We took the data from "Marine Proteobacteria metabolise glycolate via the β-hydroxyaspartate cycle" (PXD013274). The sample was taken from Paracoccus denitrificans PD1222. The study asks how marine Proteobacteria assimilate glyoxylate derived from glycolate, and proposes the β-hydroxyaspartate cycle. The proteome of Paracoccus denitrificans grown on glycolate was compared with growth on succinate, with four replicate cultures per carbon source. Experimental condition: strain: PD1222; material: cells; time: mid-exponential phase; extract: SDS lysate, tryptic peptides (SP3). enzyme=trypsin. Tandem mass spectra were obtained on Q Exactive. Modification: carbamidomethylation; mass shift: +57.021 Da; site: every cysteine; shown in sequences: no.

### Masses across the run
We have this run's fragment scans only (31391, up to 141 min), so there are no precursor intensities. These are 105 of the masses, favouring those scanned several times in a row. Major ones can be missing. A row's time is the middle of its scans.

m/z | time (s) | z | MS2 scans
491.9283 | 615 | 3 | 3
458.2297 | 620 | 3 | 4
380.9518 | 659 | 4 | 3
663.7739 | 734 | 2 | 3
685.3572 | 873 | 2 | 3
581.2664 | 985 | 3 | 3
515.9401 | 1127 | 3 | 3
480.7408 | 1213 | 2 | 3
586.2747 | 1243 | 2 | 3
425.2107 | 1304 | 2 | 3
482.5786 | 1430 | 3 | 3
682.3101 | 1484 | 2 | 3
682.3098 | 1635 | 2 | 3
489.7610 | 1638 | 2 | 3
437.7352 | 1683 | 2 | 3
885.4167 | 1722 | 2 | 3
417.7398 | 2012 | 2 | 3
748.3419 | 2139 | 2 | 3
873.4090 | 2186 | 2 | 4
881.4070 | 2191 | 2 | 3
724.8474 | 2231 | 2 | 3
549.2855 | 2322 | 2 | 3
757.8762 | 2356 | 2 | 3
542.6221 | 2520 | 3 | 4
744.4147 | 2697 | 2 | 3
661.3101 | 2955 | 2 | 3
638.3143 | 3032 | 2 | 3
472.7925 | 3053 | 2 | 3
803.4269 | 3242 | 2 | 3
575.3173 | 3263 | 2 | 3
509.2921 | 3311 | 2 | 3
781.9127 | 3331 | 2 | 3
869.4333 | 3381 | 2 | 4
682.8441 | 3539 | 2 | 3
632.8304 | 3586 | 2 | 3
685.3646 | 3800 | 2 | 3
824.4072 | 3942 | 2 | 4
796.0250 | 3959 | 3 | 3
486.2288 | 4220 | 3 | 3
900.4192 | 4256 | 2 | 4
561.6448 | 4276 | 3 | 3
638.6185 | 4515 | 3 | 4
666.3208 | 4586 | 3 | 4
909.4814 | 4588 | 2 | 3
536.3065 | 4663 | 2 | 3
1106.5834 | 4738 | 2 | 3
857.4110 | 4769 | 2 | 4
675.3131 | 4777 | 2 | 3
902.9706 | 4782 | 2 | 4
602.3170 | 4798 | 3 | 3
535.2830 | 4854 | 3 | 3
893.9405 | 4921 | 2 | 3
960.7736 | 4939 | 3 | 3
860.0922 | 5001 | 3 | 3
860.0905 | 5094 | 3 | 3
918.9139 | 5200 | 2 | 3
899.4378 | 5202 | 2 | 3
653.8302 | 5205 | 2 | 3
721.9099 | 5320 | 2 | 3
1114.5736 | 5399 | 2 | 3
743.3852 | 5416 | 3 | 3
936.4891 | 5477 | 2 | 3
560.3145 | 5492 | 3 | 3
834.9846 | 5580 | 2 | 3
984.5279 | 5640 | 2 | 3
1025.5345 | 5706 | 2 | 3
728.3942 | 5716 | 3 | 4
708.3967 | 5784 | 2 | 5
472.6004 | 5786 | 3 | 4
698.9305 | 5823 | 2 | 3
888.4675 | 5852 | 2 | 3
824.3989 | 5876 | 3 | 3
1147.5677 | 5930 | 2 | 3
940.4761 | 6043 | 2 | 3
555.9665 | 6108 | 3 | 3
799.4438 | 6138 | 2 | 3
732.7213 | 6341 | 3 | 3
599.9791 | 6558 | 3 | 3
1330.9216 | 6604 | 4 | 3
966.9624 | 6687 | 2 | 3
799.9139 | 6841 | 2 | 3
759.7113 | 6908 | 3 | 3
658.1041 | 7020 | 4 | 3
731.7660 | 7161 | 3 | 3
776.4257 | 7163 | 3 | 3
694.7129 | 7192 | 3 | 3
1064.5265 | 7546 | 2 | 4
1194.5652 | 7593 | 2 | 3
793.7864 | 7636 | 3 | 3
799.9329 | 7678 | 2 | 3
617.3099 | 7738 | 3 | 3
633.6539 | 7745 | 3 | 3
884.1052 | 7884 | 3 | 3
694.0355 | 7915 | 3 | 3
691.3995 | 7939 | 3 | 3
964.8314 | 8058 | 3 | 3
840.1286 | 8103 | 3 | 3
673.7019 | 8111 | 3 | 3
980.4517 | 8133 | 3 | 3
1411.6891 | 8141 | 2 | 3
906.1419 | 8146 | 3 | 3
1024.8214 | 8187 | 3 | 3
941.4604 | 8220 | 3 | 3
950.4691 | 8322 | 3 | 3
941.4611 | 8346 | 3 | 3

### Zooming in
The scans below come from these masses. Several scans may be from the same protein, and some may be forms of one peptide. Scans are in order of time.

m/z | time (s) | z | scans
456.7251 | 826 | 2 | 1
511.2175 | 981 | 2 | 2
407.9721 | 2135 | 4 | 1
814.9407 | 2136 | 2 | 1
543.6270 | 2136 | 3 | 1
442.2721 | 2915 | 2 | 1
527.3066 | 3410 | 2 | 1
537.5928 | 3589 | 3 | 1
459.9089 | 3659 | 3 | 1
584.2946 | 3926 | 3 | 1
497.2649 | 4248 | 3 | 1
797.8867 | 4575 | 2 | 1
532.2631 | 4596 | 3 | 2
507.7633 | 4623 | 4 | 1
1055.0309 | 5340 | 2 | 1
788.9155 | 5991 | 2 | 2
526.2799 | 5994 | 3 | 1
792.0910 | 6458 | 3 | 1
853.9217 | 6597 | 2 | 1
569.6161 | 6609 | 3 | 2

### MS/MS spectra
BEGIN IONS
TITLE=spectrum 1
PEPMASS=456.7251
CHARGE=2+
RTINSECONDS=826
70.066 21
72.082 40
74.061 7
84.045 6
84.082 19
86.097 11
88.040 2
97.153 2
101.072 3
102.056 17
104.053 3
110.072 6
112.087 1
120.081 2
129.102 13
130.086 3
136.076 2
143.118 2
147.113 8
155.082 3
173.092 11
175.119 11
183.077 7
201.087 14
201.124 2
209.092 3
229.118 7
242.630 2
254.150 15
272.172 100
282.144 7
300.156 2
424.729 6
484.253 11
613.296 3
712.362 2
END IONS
Fragment ions:
175.12  y(1)
272.17  y(2)
484.25  y(4)
242.63  y(4)(2+)
613.30  y(5)
712.36  y(6)
201.09  b(2)
300.16  b(3)
183.08  b(2)-H2O
282.14  b(3)-H2O
102.06  a(1)
173.09  a(2)
201.12  int VE-CO
229.12  int VE
70.07  P immonium
72.08  V immonium
84.05  E-H2O immonium
88.04  D immonium
112.09  R-NH3 immonium
Peptide candidates:
1. EAVEPDPR (0.99)

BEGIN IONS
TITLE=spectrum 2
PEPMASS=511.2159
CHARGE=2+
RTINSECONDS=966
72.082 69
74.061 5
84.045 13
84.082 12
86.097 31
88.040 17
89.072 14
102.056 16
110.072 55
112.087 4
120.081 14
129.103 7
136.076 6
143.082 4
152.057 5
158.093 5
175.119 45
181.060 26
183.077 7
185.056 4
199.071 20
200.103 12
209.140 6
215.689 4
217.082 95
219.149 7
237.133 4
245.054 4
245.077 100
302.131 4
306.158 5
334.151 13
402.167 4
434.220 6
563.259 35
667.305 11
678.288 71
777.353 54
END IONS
Fragment ions:
175.12  y(1)
306.16  y(2)
434.22  y(3)
563.26  y(4)
678.29  y(5)
777.35  y(6)
245.08  b(2)
158.09  y(1)-NH3
88.04  a(1)
217.08  a(2)
72.08  V immonium
84.05  E-H2O immonium
102.06  E immonium
112.09  R-NH3 immonium
Peptide candidates:
1. DEVDEQMR (0.99)

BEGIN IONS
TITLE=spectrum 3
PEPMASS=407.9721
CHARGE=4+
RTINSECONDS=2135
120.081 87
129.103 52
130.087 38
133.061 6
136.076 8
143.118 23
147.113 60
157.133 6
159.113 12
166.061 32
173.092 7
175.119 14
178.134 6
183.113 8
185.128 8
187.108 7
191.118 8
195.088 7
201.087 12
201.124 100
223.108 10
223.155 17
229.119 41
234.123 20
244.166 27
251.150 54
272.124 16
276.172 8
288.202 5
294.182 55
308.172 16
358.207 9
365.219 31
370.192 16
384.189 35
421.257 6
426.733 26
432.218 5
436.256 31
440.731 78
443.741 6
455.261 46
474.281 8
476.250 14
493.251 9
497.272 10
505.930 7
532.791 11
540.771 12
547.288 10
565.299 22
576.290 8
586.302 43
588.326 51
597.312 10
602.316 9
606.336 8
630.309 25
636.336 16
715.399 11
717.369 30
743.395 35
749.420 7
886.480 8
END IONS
Fragment ions:
147.11  y(1)
294.18  y(2)
365.22  y(3)
183.11  y(3)(2+)
436.26  y(4)
565.30  y(5)
636.34  y(6)
749.42  y(7)
886.48  y(8)
443.74  y(8)(2+)
505.93  y(14)(3+)
251.15  b(2)
308.17  b(3)
421.26  b(4)
606.34  b(6)
743.40  b(7)
440.73  b(8)(2+)
497.27  b(9)(2+)
532.79  b(10)(2+)
597.31  b(11)(2+)
129.10  y(1)-H2O
130.09  y(1)-NH3
276.17  y(2)-H2O
547.29  y(5)-H2O
588.33  b(6)-H2O
432.22  b(8)-NH3(2+)
223.16  a(2)
715.40  a(7)
157.13  int IA-CO
173.09  int AE-CO
185.13  int IA
195.09  int HG
201.09  int AE
272.12  int AEA
120.08  F immonium
Peptide candidates:
1. IHGLNAHHIAEAAFK (0.99)

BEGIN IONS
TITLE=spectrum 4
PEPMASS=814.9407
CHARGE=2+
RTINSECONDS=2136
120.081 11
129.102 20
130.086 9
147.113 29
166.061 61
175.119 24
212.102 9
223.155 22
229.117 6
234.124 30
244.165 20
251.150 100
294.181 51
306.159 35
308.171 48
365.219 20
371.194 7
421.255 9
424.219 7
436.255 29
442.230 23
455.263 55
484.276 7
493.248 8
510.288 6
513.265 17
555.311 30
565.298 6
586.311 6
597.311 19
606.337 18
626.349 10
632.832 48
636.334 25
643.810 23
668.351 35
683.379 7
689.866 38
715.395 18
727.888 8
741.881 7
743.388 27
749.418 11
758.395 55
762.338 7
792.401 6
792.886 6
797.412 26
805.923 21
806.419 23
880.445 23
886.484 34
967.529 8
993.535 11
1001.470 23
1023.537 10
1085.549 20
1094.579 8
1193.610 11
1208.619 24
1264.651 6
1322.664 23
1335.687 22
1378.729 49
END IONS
Same neutral mass as scan 3, in a different charge state and at about the same time. Shared peaks include that scan's y(1), y(2), y(3), y(4), y(5), y(6), y(7) and y(8).
Fragment ions:
147.11  y(1)
294.18  y(2)
365.22  y(3)
436.26  y(4)
565.30  y(5)
636.33  y(6)
749.42  y(7)
886.48  y(8)
1023.54  y(9)
1094.58  y(10)
1208.62  y(11)
1378.73  y(13)
689.87  y(13)(2+)
758.40  y(14)(2+)
251.15  b(2)
308.17  b(3)
421.26  b(4)
606.34  b(6)
743.39  b(7)
880.45  b(8)
993.54  b(9)
1193.61  b(11)
597.31  b(11)(2+)
1264.65  b(12)
632.83  b(12)(2+)
1335.69  b(13)
668.35  b(13)(2+)
741.88  b(14)(2+)
129.10  y(1)-H2O
130.09  y(1)-NH3
223.16  a(2)
715.40  a(7)
805.92  precursor-H2O(2+)
806.42  precursor-NH3(2+)
120.08  F immonium
Peptide candidates:
1. IHGLNAHHIAEAAFK (0.99)

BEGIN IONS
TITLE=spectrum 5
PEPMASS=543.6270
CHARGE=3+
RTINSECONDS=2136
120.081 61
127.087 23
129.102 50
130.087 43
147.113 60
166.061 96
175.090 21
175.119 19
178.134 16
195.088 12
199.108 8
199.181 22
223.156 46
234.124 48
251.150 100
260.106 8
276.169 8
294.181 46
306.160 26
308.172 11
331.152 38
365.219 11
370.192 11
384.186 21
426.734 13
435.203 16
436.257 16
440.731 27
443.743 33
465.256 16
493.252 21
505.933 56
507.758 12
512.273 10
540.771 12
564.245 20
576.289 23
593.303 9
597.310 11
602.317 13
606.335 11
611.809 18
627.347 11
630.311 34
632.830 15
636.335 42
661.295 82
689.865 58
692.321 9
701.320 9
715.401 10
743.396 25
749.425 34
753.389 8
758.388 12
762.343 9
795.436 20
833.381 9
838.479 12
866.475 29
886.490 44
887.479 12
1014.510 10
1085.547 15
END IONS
Same neutral mass as scan 3, at another charge and at about the same time. The peaks in common include that scan's y(1), y(2), y(3), y(4), y(6), y(7), y(8)(2+) and y(14)(3+).
Fragment ions:
147.11  y(1)
294.18  y(2)
365.22  y(3)
436.26  y(4)
636.34  y(6)
749.43  y(7)
443.74  y(8)(2+)
512.27  y(9)(2+)
689.87  y(13)(2+)
758.39  y(14)(2+)
505.93  y(14)(3+)
251.15  b(2)
308.17  b(3)
606.34  b(6)
743.40  b(7)
440.73  b(8)(2+)
597.31  b(11)(2+)
632.83  b(12)(2+)
129.10  y(1)-H2O
130.09  y(1)-NH3
276.17  y(2)-H2O
223.16  a(2)
715.40  a(7)
195.09  int HG
120.08  F immonium
Peptide candidates:
1. IHGLNAHHIAEAAFK (0.99)
Likely interfering peptide: LLDREPAATPEEMR (3+, m/z 543.28): y(1) 175.12, y(2) 306.16, y(3) 435.20, y(4) 564.25, b(5) 627.35, y(5) 661.30, y(6) 762.34, b(7) 795.44, y(7) 833.38, b(8) 866.48

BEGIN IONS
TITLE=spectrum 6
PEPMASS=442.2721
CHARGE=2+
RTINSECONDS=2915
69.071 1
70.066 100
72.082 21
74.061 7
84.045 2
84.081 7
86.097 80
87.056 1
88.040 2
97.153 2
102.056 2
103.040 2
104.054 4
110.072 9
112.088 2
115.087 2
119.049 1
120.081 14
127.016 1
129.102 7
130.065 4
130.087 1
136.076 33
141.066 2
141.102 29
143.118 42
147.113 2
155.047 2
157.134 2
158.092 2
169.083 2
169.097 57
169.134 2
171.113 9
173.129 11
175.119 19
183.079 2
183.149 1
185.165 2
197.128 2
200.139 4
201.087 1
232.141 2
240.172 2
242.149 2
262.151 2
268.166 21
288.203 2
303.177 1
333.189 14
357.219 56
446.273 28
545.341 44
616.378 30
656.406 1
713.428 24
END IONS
Fragment ions:
175.12  y(1)
262.15  y(2)
333.19  y(3)
446.27  y(4)
545.34  y(5)
616.38  y(6)
713.43  y(7)
357.22  y(7)(2+)
171.11  b(2)
268.17  b(3)
158.09  y(1)-NH3
143.12  a(2)
240.17  a(3)
141.10  int PA-CO
169.10  int PA
70.07  P immonium
72.08  V immonium
86.10  L/I immonium
112.09  R-NH3 immonium
Peptide candidates:
1. GLPAVIASR (0.99)

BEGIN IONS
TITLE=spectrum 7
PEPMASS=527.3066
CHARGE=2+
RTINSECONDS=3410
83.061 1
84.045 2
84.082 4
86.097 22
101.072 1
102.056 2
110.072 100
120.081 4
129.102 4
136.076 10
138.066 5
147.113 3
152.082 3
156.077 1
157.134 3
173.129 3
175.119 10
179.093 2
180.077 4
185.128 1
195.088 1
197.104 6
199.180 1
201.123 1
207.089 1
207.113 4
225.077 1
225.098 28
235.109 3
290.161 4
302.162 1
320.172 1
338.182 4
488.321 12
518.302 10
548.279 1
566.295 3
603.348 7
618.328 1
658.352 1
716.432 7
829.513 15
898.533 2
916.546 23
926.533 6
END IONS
Fragment ions:
175.12  y(1)
488.32  y(4)
603.35  y(5)
716.43  y(6)
829.51  y(7)
916.55  y(8)
225.10  b(2)
338.18  b(3)
566.30  b(5)
898.53  y(8)-H2O
207.09  b(2)-H2O
320.17  b(3)-H2O
548.28  b(5)-H2O
197.10  a(2)
518.30  precursor-H2O(2+)
173.13  int SL-CO
201.12  int SL
86.10  L/I immonium
110.07  H immonium
Peptide candidates:
1. HSLIDLTVR (0.99)

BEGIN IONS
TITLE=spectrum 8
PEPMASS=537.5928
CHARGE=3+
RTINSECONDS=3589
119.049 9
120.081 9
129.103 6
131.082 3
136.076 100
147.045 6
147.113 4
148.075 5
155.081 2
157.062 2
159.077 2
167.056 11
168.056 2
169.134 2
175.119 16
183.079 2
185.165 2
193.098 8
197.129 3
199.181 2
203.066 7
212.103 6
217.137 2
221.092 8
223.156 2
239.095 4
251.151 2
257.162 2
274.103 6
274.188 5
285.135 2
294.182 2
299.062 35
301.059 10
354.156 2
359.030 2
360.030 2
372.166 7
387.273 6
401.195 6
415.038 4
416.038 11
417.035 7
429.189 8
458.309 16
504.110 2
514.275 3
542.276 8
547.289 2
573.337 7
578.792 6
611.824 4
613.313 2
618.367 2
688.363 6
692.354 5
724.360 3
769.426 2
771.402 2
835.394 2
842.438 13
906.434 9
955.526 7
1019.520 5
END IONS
Fragment ions:
175.12  y(1)
274.19  y(2)
387.27  y(3)
458.31  y(4)
573.34  y(5)
688.36  y(6)
835.39  y(7)
906.43  y(8)
1019.52  y(9)
578.79  y(10)(2+)
724.36  y(13)(2+)
221.09  b(2)
257.16  y(2)-NH3
771.40  y(7)-CH4SO
842.44  y(8)-CH4SO
955.53  y(9)-CH4SO
692.35  y(13)-CH4SO(2+)
193.10  a(2)
223.16  int HL-CO
251.15  int HL
285.14  int FH
354.16  int SFH-H2O
372.17  int SFH
429.19  int GSFH
120.08  F immonium
136.08  Y immonium
Peptide candidates:
1. YGSFHLAM[Oxidation]DDALVR (0.99)

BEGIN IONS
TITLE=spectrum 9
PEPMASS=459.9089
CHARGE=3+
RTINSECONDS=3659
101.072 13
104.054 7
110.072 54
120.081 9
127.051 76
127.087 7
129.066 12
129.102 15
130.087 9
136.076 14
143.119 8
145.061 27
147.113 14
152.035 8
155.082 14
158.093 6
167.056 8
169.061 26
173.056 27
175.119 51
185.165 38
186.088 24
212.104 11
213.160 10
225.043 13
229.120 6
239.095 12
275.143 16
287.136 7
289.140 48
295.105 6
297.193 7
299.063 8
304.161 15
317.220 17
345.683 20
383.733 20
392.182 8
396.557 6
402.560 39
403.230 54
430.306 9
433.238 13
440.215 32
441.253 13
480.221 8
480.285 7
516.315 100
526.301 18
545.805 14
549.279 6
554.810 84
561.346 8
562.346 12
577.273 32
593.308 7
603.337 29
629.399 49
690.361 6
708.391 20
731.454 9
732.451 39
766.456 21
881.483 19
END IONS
Fragment ions:
175.12  y(1)
304.16  y(2)
403.23  y(3)
516.32  y(4)
629.40  y(5)
766.46  y(6)
383.73  y(6)(2+)
881.48  y(7)
526.30  y(9)(2+)
554.81  y(10)(2+)
603.34  y(11)(2+)
402.56  y(11)(3+)
173.06  b(2)
158.09  y(1)-NH3
287.14  y(2)-NH3
545.81  y(10)-H2O(2+)
145.06  a(2)
127.09  int PG-CO
155.08  int PG
185.17  int LV-CO
212.10  int PGG
213.16  int LV
229.12  int LD
440.22  int PGGLD
577.27  int PGGLDH
110.07  H immonium
Peptide candidates:
1. GDPGGLDHLLVER (0.99)
Likely interfering peptide: GQGLMLGLK (2+, m/z 458.77): y(1) 147.11, b(2) 186.09, y(3) 317.22, y(4) 430.31, y(5) 561.35, y(7) 731.45

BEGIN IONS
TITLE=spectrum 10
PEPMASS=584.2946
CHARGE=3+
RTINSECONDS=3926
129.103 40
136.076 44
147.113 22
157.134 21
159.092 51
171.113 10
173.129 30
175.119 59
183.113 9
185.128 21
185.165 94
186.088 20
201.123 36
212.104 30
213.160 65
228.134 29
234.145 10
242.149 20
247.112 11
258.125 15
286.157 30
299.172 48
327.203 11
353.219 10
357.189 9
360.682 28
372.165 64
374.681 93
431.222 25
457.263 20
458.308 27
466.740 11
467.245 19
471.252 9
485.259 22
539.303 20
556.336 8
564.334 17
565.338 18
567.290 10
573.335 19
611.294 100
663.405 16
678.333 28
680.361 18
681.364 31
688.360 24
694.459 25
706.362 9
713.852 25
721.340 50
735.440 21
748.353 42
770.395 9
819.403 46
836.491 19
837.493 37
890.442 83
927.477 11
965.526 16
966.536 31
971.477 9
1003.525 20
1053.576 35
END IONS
Compared with scan 8, this peptide measures about 140.11 Da heavier. Recurring here: scan 8's y(1), y(4), y(5) and y(6).
Fragment ions:
175.12  y(1)
458.31  y(4)
573.34  y(5)
688.36  y(6)
819.40  y(7)
890.44  y(8)
1003.53  y(9)
611.29  b(5)
748.35  b(6)
374.68  b(6)(2+)
431.22  b(7)(2+)
466.74  b(8)(2+)
372.17  int SFH
136.08  Y immonium
Peptide candidates:
1. RYGSFHLAMDDALVR (0.99)

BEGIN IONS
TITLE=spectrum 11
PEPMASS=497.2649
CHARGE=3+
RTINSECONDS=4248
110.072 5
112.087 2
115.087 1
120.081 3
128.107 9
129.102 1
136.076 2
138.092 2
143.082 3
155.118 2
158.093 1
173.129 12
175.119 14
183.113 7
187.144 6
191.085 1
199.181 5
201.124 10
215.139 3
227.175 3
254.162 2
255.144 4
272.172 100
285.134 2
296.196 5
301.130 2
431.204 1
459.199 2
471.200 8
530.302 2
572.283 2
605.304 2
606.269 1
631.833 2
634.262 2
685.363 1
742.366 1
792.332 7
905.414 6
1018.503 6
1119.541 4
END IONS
Fragment ions:
175.12  y(1)
272.17  y(2)
605.30  y(5)
742.37  y(6)
201.12  b(2)
158.09  y(1)-NH3
254.16  y(2)-H2O
255.14  y(2)-NH3
183.11  b(2)-H2O
296.20  b(3)-H2O
173.13  a(2)
187.14  int TL-CO
199.18  int LL-CO
215.14  int TL
227.18  int LL
285.13  int HF
301.13  int YH
459.20  int GTYH
471.20  int HFAD
110.07  H immonium
112.09  R-NH3 immonium
120.08  F immonium
136.08  Y immonium
Peptide candidates:
1. VTLLGTYHFADPR (0.99)

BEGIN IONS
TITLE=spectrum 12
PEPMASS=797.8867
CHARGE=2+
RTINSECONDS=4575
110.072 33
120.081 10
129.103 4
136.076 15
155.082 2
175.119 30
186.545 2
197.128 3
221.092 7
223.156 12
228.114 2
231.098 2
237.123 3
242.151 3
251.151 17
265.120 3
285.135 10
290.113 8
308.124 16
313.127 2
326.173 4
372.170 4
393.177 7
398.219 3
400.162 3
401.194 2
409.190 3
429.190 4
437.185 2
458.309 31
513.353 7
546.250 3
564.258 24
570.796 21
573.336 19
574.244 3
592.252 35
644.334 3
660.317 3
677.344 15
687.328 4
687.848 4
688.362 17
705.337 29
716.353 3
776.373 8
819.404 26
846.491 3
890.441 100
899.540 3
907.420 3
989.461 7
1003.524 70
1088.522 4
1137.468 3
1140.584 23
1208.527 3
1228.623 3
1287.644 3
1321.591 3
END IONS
Relative to scan 8, this peptide measures about 16.00 Da lighter. The peaks in common include that scan's b(2), y(1), y(4), y(5) and y(6). Shifted by that mass, divided by the ion's charge: scan 8's y(7) to 819.40, y(8) to 890.44, y(9) to 1003.52, y(10)(2+) to 570.80, y(13)(2+) to 716.35.
Fragment ions:
175.12  y(1)
458.31  y(4)
573.34  y(5)
688.36  y(6)
819.40  y(7)
890.44  y(8)
1003.52  y(9)
1140.58  y(10)
570.80  y(10)(2+)
1287.64  y(11)
644.33  y(11)(2+)
687.85  y(12)(2+)
716.35  y(13)(2+)
221.09  b(2)
308.12  b(3)
592.25  b(5)
705.34  b(6)
776.37  b(7)
907.42  b(8)
1137.47  b(10)
1321.59  b(12)
290.11  b(3)-H2O
437.19  b(4)-H2O
574.24  b(5)-H2O
687.33  b(6)-H2O
564.26  a(5)
677.34  a(6)
223.16  int HL-CO
251.15  int HL
285.14  int FH
372.17  int SFH
398.22  int FHL
429.19  int GSFH
110.07  H immonium
120.08  F immonium
136.08  Y immonium
Peptide candidates:
1. YGSFHLAMDDALVR (0.99)

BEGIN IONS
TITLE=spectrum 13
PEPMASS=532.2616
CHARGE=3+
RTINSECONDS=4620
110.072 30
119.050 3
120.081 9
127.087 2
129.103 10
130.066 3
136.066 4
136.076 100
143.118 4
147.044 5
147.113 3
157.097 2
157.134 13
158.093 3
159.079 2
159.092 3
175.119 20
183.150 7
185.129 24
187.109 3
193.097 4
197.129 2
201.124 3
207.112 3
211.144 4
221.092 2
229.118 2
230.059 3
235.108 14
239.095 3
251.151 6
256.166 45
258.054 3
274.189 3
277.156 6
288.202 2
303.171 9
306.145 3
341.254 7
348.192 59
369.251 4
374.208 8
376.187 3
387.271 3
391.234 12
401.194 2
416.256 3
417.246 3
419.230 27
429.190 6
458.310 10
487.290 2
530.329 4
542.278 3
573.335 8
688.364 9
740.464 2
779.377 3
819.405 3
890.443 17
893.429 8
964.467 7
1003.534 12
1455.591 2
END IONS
The same neutral mass as scan 12, at another charge. The peaks in common include scan 12's b(2), y(1), y(4), y(5), y(6), y(7), y(8) and y(9).
Fragment ions:
175.12  y(1)
274.19  y(2)
387.27  y(3)
458.31  y(4)
573.34  y(5)
688.36  y(6)
819.41  y(7)
890.44  y(8)
1003.53  y(9)
221.09  b(2)
158.09  y(1)-NH3
193.10  a(2)
429.19  int GSFH
110.07  H immonium
120.08  F immonium
136.08  Y immonium
Peptide candidates:
1. YGSFHLAMDDALVR (0.99)

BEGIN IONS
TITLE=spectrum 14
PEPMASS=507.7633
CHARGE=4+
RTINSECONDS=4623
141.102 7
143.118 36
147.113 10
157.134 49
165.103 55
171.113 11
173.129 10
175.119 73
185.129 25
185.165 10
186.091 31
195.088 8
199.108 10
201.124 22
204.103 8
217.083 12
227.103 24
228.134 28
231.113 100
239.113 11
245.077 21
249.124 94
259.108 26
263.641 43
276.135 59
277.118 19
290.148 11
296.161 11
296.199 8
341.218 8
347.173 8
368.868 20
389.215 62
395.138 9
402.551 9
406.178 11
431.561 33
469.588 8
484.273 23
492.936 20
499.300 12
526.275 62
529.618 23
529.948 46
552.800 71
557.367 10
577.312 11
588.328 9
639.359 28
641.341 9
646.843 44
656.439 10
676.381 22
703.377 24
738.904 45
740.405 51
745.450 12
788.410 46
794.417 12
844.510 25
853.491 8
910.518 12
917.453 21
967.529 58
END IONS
Fragment ions:
175.12  y(1)
290.15  y(2)
389.22  y(3)
526.28  y(4)
263.64  y(4)(2+)
639.36  y(5)
740.41  y(6)
853.49  y(7)
910.52  y(8)
967.53  y(9)
484.27  y(9)(2+)
552.80  y(10)(2+)
368.87  y(10)(3+)
402.55  y(11)(3+)
646.84  y(12)(2+)
431.56  y(12)(3+)
703.38  y(13)(2+)
738.90  y(14)(2+)
492.94  y(14)(3+)
277.12  b(2)
794.42  y(15)-NH3(2+)
259.11  b(2)-H2O
406.18  b(3)-H2O
249.12  a(2)
143.12  int GI-CO
157.13  int AL-CO
171.11  int GI
173.13  int LS-CO
185.13  int AL
195.09  int HG
201.12  int LS
228.13  int GGI
239.11  int TH
276.14  int FQ
347.17  int FQA
Peptide candidates:
1. EFFQALSTHGGITLHVDR (0.99)

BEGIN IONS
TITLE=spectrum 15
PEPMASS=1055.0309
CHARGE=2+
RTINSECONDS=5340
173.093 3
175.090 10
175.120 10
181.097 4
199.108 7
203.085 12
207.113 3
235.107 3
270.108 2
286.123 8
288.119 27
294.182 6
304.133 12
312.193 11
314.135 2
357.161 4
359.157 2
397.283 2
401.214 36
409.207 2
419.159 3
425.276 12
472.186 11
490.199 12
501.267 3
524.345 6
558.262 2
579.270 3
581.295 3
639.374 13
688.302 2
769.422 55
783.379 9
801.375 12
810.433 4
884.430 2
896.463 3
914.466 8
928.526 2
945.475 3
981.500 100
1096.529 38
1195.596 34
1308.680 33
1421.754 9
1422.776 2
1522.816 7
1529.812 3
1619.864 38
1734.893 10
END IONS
Fragment ions:
175.12  y(1)
401.21  y(3)
769.42  y(7)
981.50  y(9)
1096.53  y(10)
1195.60  y(11)
1308.68  y(12)
1421.75  y(13)
1522.82  y(14)
1619.86  y(15)
810.43  y(15)(2+)
1734.89  y(16)
203.09  b(2)
304.13  b(3)
490.20  b(5)
688.30  b(7)
801.38  b(8)
914.47  b(9)
945.48  y(18)-NH3(2+)
286.12  b(3)-H2O
357.16  b(4)-H2O
472.19  b(5)-H2O
896.46  b(9)-H2O
175.09  a(2)
173.09  int TA
181.10  int PT-H2O
199.11  int PT
270.11  int PDG
288.12  int TAD
294.18  int PTL-H2O
312.19  int PTL
314.14  int DPT
419.16  int MTAD
425.28  int PTLL
524.35  int PTLLV
581.30  int PDGPTL
639.37  int PTLLVD
Peptide candidates:
1. AMTADPTLLVDPDGPTLPER (0.99)

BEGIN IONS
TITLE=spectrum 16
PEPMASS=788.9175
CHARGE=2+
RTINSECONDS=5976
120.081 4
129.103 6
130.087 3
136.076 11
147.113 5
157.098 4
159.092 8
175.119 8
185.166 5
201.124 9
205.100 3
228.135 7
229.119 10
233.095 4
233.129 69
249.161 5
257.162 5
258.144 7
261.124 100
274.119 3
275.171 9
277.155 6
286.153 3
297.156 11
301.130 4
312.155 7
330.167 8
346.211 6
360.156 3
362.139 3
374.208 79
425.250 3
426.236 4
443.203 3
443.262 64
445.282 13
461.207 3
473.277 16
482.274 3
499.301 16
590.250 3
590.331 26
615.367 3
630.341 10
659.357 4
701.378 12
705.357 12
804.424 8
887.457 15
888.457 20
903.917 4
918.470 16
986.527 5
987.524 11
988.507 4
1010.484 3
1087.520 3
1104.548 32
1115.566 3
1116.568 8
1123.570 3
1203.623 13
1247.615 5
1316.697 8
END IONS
Fragment ions:
147.11  y(1)
275.17  y(2)
346.21  y(3)
443.26  y(4)
590.33  y(5)
705.36  y(6)
804.42  y(7)
918.47  y(8)
1104.55  y(9)
1203.62  y(10)
1316.70  y(11)
261.12  b(2)
374.21  b(3)
473.28  b(4)
659.36  b(5)
129.10  y(1)-H2O
130.09  y(1)-NH3
257.16  y(2)-H2O
258.14  y(2)-NH3
425.25  y(4)-H2O
426.24  y(4)-NH3
1087.52  y(9)-NH3
233.13  a(2)
445.28  a(4)
249.16  int YL-CO
277.16  int YL
286.15  int VW
297.16  int PAQ
301.13  int WN
360.16  int DFP
120.08  F immonium
136.08  Y immonium
159.09  W immonium
Peptide candidates:
1. PYLVWNVDFPAQK (0.90)

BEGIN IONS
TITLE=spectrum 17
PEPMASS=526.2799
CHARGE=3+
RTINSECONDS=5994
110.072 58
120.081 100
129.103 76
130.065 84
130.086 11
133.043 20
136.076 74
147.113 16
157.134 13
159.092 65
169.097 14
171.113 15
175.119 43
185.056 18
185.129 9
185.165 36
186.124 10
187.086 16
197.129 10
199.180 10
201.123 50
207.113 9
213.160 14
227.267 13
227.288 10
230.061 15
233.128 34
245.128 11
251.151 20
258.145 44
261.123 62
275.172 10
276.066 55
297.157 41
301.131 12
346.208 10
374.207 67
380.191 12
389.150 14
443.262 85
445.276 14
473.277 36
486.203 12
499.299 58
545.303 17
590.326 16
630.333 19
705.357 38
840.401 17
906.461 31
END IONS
The same neutral mass as scan 16, in a different charge state and at about the same time. Recurring here: that scan's b(3), b(4), y(1), y(2), y(3), y(4), y(5) and y(6).
Fragment ions:
147.11  y(1)
275.17  y(2)
346.21  y(3)
443.26  y(4)
590.33  y(5)
705.36  y(6)
261.12  b(2)
374.21  b(3)
473.28  b(4)
129.10  y(1)-H2O
130.09  y(1)-NH3
258.15  y(2)-NH3
233.13  a(2)
169.10  int PA
185.17  int LV-CO
213.16  int LV
245.13  int FP
297.16  int PAQ
301.13  int WN
120.08  F immonium
136.08  Y immonium
159.09  W immonium
Peptide candidates:
1. PYLVWNVDFPAQK (0.90)

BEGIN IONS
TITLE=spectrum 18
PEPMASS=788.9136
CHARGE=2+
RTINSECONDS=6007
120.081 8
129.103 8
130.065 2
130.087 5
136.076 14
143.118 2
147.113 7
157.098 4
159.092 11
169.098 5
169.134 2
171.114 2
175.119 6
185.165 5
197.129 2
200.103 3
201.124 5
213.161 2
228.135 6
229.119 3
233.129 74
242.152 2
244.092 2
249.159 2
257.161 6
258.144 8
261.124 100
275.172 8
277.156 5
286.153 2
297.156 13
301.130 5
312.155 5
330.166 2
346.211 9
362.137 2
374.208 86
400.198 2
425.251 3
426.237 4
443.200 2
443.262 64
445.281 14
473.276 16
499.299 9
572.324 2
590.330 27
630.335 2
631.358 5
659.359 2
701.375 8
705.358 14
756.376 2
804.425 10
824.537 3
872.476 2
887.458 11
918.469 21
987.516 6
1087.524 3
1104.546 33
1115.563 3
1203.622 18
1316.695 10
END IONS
The same neutral mass as scan 17, at another charge and at about the same time. The peaks in common include that scan's b(3), b(4), y(1), y(2), y(3), y(4), y(5) and y(6).
Fragment ions:
147.11  y(1)
275.17  y(2)
346.21  y(3)
443.26  y(4)
590.33  y(5)
705.36  y(6)
804.43  y(7)
918.47  y(8)
1104.55  y(9)
1203.62  y(10)
1316.70  y(11)
261.12  b(2)
374.21  b(3)
473.28  b(4)
659.36  b(5)
872.48  b(7)
129.10  y(1)-H2O
130.09  y(1)-NH3
257.16  y(2)-H2O
258.14  y(2)-NH3
425.25  y(4)-H2O
426.24  y(4)-NH3
1087.52  y(9)-NH3
756.38  b(6)-NH3
233.13  a(2)
445.28  a(4)
631.36  a(5)
169.10  int PA
185.17  int LV-CO
200.10  int AQ
213.16  int LV
249.16  int YL-CO
277.16  int YL
286.15  int VW
297.16  int PAQ
301.13  int WN
400.20  int VWN
120.08  F immonium
136.08  Y immonium
159.09  W immonium
Peptide candidates:
1. PYLVWNVDFPAQK (0.99)

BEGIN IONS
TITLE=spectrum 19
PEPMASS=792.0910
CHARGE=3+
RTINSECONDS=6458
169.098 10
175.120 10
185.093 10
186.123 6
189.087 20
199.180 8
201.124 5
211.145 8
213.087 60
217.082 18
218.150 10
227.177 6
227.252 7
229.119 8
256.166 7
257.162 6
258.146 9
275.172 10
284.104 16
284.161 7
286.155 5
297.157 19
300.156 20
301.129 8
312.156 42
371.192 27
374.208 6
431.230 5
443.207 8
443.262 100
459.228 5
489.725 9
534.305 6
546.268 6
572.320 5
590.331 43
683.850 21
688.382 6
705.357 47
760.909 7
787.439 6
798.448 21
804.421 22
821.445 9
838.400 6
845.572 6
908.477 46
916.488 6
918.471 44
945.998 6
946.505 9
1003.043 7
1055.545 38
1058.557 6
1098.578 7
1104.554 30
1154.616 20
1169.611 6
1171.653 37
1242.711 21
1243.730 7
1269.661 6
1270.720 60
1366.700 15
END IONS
Compared with scan 16, the neutral mass is about 797.43 Da heavier. The peaks in common include scan 16's y(2), y(4), y(5), y(6), y(7), y(8) and y(9). Moved by the same mass: scan 16's b(2) to 1058.56 (b(10) here), b(3) to 1171.65 (b(11) here), b(4) to 1270.72 (b(12) here).
Fragment ions:
275.17  y(2)
443.26  y(4)
590.33  y(5)
705.36  y(6)
804.42  y(7)
918.47  y(8)
1104.55  y(9)
946.00  y(16)(2+)
256.17  b(3)
371.19  b(4)
798.45  b(8)
1058.56  b(10)
1171.65  b(11)
1270.72  b(12)
257.16  y(2)-H2O
258.15  y(2)-NH3
1154.62  b(11)-NH3
169.10  int PA
201.12  int LS
229.12  int LD
286.16  int VW
297.16  int PAQ
300.16  int ALD
301.13  int WN
374.21  int PYL
946.51  y(16)(2+) 13C
Peptide candidates:
1. AALDLSARPYLVWNVDFPAQK (0.99)

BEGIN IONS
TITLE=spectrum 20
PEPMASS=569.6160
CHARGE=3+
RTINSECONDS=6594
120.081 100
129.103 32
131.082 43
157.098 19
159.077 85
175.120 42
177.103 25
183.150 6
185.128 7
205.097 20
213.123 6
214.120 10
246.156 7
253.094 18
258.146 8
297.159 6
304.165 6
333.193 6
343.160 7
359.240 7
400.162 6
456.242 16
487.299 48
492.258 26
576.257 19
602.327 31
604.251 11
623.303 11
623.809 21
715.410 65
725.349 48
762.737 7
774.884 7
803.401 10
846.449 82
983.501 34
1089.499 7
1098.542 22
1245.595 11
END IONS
Fragment ions:
175.12  y(1)
246.16  y(2)
359.24  y(3)
487.30  y(4)
602.33  y(5)
715.41  y(6)
846.45  y(7)
983.50  y(8)
492.26  y(8)(2+)
1098.54  y(9)
1245.60  y(10)
623.30  y(10)(2+)
725.35  y(12)(2+)
774.88  y(13)(2+)
803.40  y(14)(2+)
159.08  b(2)
258.15  b(3)
297.16  b(4)-H2O
131.08  a(2)
129.10  int GV-CO
157.10  int GV
177.10  int GF-CO
185.13  int LA
205.10  int GF
214.12  int GVG
253.09  int DH
304.17  int VGF
400.16  int FDH
120.08  F immonium
Peptide candidates:
1. TGVGFFDHMLDQLAR (0.99)

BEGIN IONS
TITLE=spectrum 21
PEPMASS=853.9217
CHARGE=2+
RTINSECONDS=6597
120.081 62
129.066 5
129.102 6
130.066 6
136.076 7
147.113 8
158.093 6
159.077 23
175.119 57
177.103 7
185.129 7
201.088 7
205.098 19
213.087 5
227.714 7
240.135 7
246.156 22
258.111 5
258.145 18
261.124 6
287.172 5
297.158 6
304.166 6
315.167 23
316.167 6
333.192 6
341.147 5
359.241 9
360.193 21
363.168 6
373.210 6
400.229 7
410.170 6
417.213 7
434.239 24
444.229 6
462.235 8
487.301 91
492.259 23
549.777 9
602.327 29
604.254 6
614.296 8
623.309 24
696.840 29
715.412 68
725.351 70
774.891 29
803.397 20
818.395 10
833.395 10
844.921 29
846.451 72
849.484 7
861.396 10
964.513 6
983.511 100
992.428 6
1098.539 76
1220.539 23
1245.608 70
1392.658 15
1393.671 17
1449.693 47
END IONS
The same neutral mass as scan 20, at another charge and at about the same time. The peaks in common include scan 20's y(8), y(8)(2+), y(9), y(10), y(10)(2+), y(12)(2+), y(13)(2+) and y(14)(2+).
Fragment ions:
175.12  y(1)
246.16  y(2)
359.24  y(3)
487.30  y(4)
602.33  y(5)
715.41  y(6)
846.45  y(7)
983.51  y(8)
492.26  y(8)(2+)
1098.54  y(9)
549.78  y(9)(2+)
1245.61  y(10)
623.31  y(10)(2+)
696.84  y(11)(2+)
1449.69  y(12)
725.35  y(12)(2+)
774.89  y(13)(2+)
803.40  y(14)(2+)
159.08  b(2)
258.15  b(3)
315.17  b(4)
462.24  b(5)
861.40  b(8)
992.43  b(9)
1220.54  b(11)
158.09  y(1)-NH3
614.30  y(10)-H2O(2+)
240.14  b(3)-H2O
297.16  b(4)-H2O
444.23  b(5)-H2O
287.17  a(4)
434.24  a(5)
833.40  a(8)
844.92  precursor-H2O(2+)
177.10  int GF-CO
185.13  int LA
205.10  int GF
304.17  int VGF
410.17  int FFD
120.08  F immonium
Peptide candidates:
1. TGVGFFDHMLDQLAR (0.99)

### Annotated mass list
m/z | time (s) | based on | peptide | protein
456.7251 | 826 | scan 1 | EAVEPDPR | hisB
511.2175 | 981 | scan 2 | DEVDEQMR | GumN family protein (A1B879)
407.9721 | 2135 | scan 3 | IHGLNAHHIAEAAFK | hisB
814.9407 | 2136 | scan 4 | IHGLNAHHIAEAAFK | hisB
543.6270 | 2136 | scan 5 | IHGLNAHHIAEAAFK | hisB
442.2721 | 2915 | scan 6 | GLPAVIASR | GumN family protein (A1B879)
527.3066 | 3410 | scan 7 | HSLIDLTVR | hisB
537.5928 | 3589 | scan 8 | YGSFHLAM[Oxidation]DDALVR | hisB
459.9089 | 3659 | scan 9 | GDPGGLDHLLVER | GumN family protein (A1B879)
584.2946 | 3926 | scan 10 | RYGSFHLAMDDALVR | hisB
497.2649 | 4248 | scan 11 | VTLLGTYHFADPR | GumN family protein (A1B879)
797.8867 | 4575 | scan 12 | YGSFHLAMDDALVR | hisB
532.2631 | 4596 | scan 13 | YGSFHLAMDDALVR | hisB
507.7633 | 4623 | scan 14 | EFFQALSTHGGITLHVDR | hisB
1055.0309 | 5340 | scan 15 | AMTADPTLLVDPDGPTLPER | GumN family protein (A1B879)
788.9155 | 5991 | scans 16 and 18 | PYLVWNVDFPAQK | hisB
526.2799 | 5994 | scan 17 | PYLVWNVDFPAQK | hisB
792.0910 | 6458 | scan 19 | AALDLSARPYLVWNVDFPAQK | hisB
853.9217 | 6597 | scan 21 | TGVGFFDHMLDQLAR | hisB
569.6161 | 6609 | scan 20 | TGVGFFDHMLDQLAR | hisB

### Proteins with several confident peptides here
- Scans 1, 3, 4, 5, 7, 8, 10, 12, 13, 14, 16, 17, 18, 19, 20 and 21: 9 peptides of Imidazoleglycerol-phosphate dehydratase (hisB, A1B384). These scans cover residues 31-54, 90-125, 136-168 and 176-183 of its 195 residues.
- Scans 2, 6, 9, 11 and 15: 5 peptides of GumN family protein (Pden_3656, A1B879). These scans cover residues 71-83, 116-135, 152-160, 184-196 and 275-282 of its 352 residues.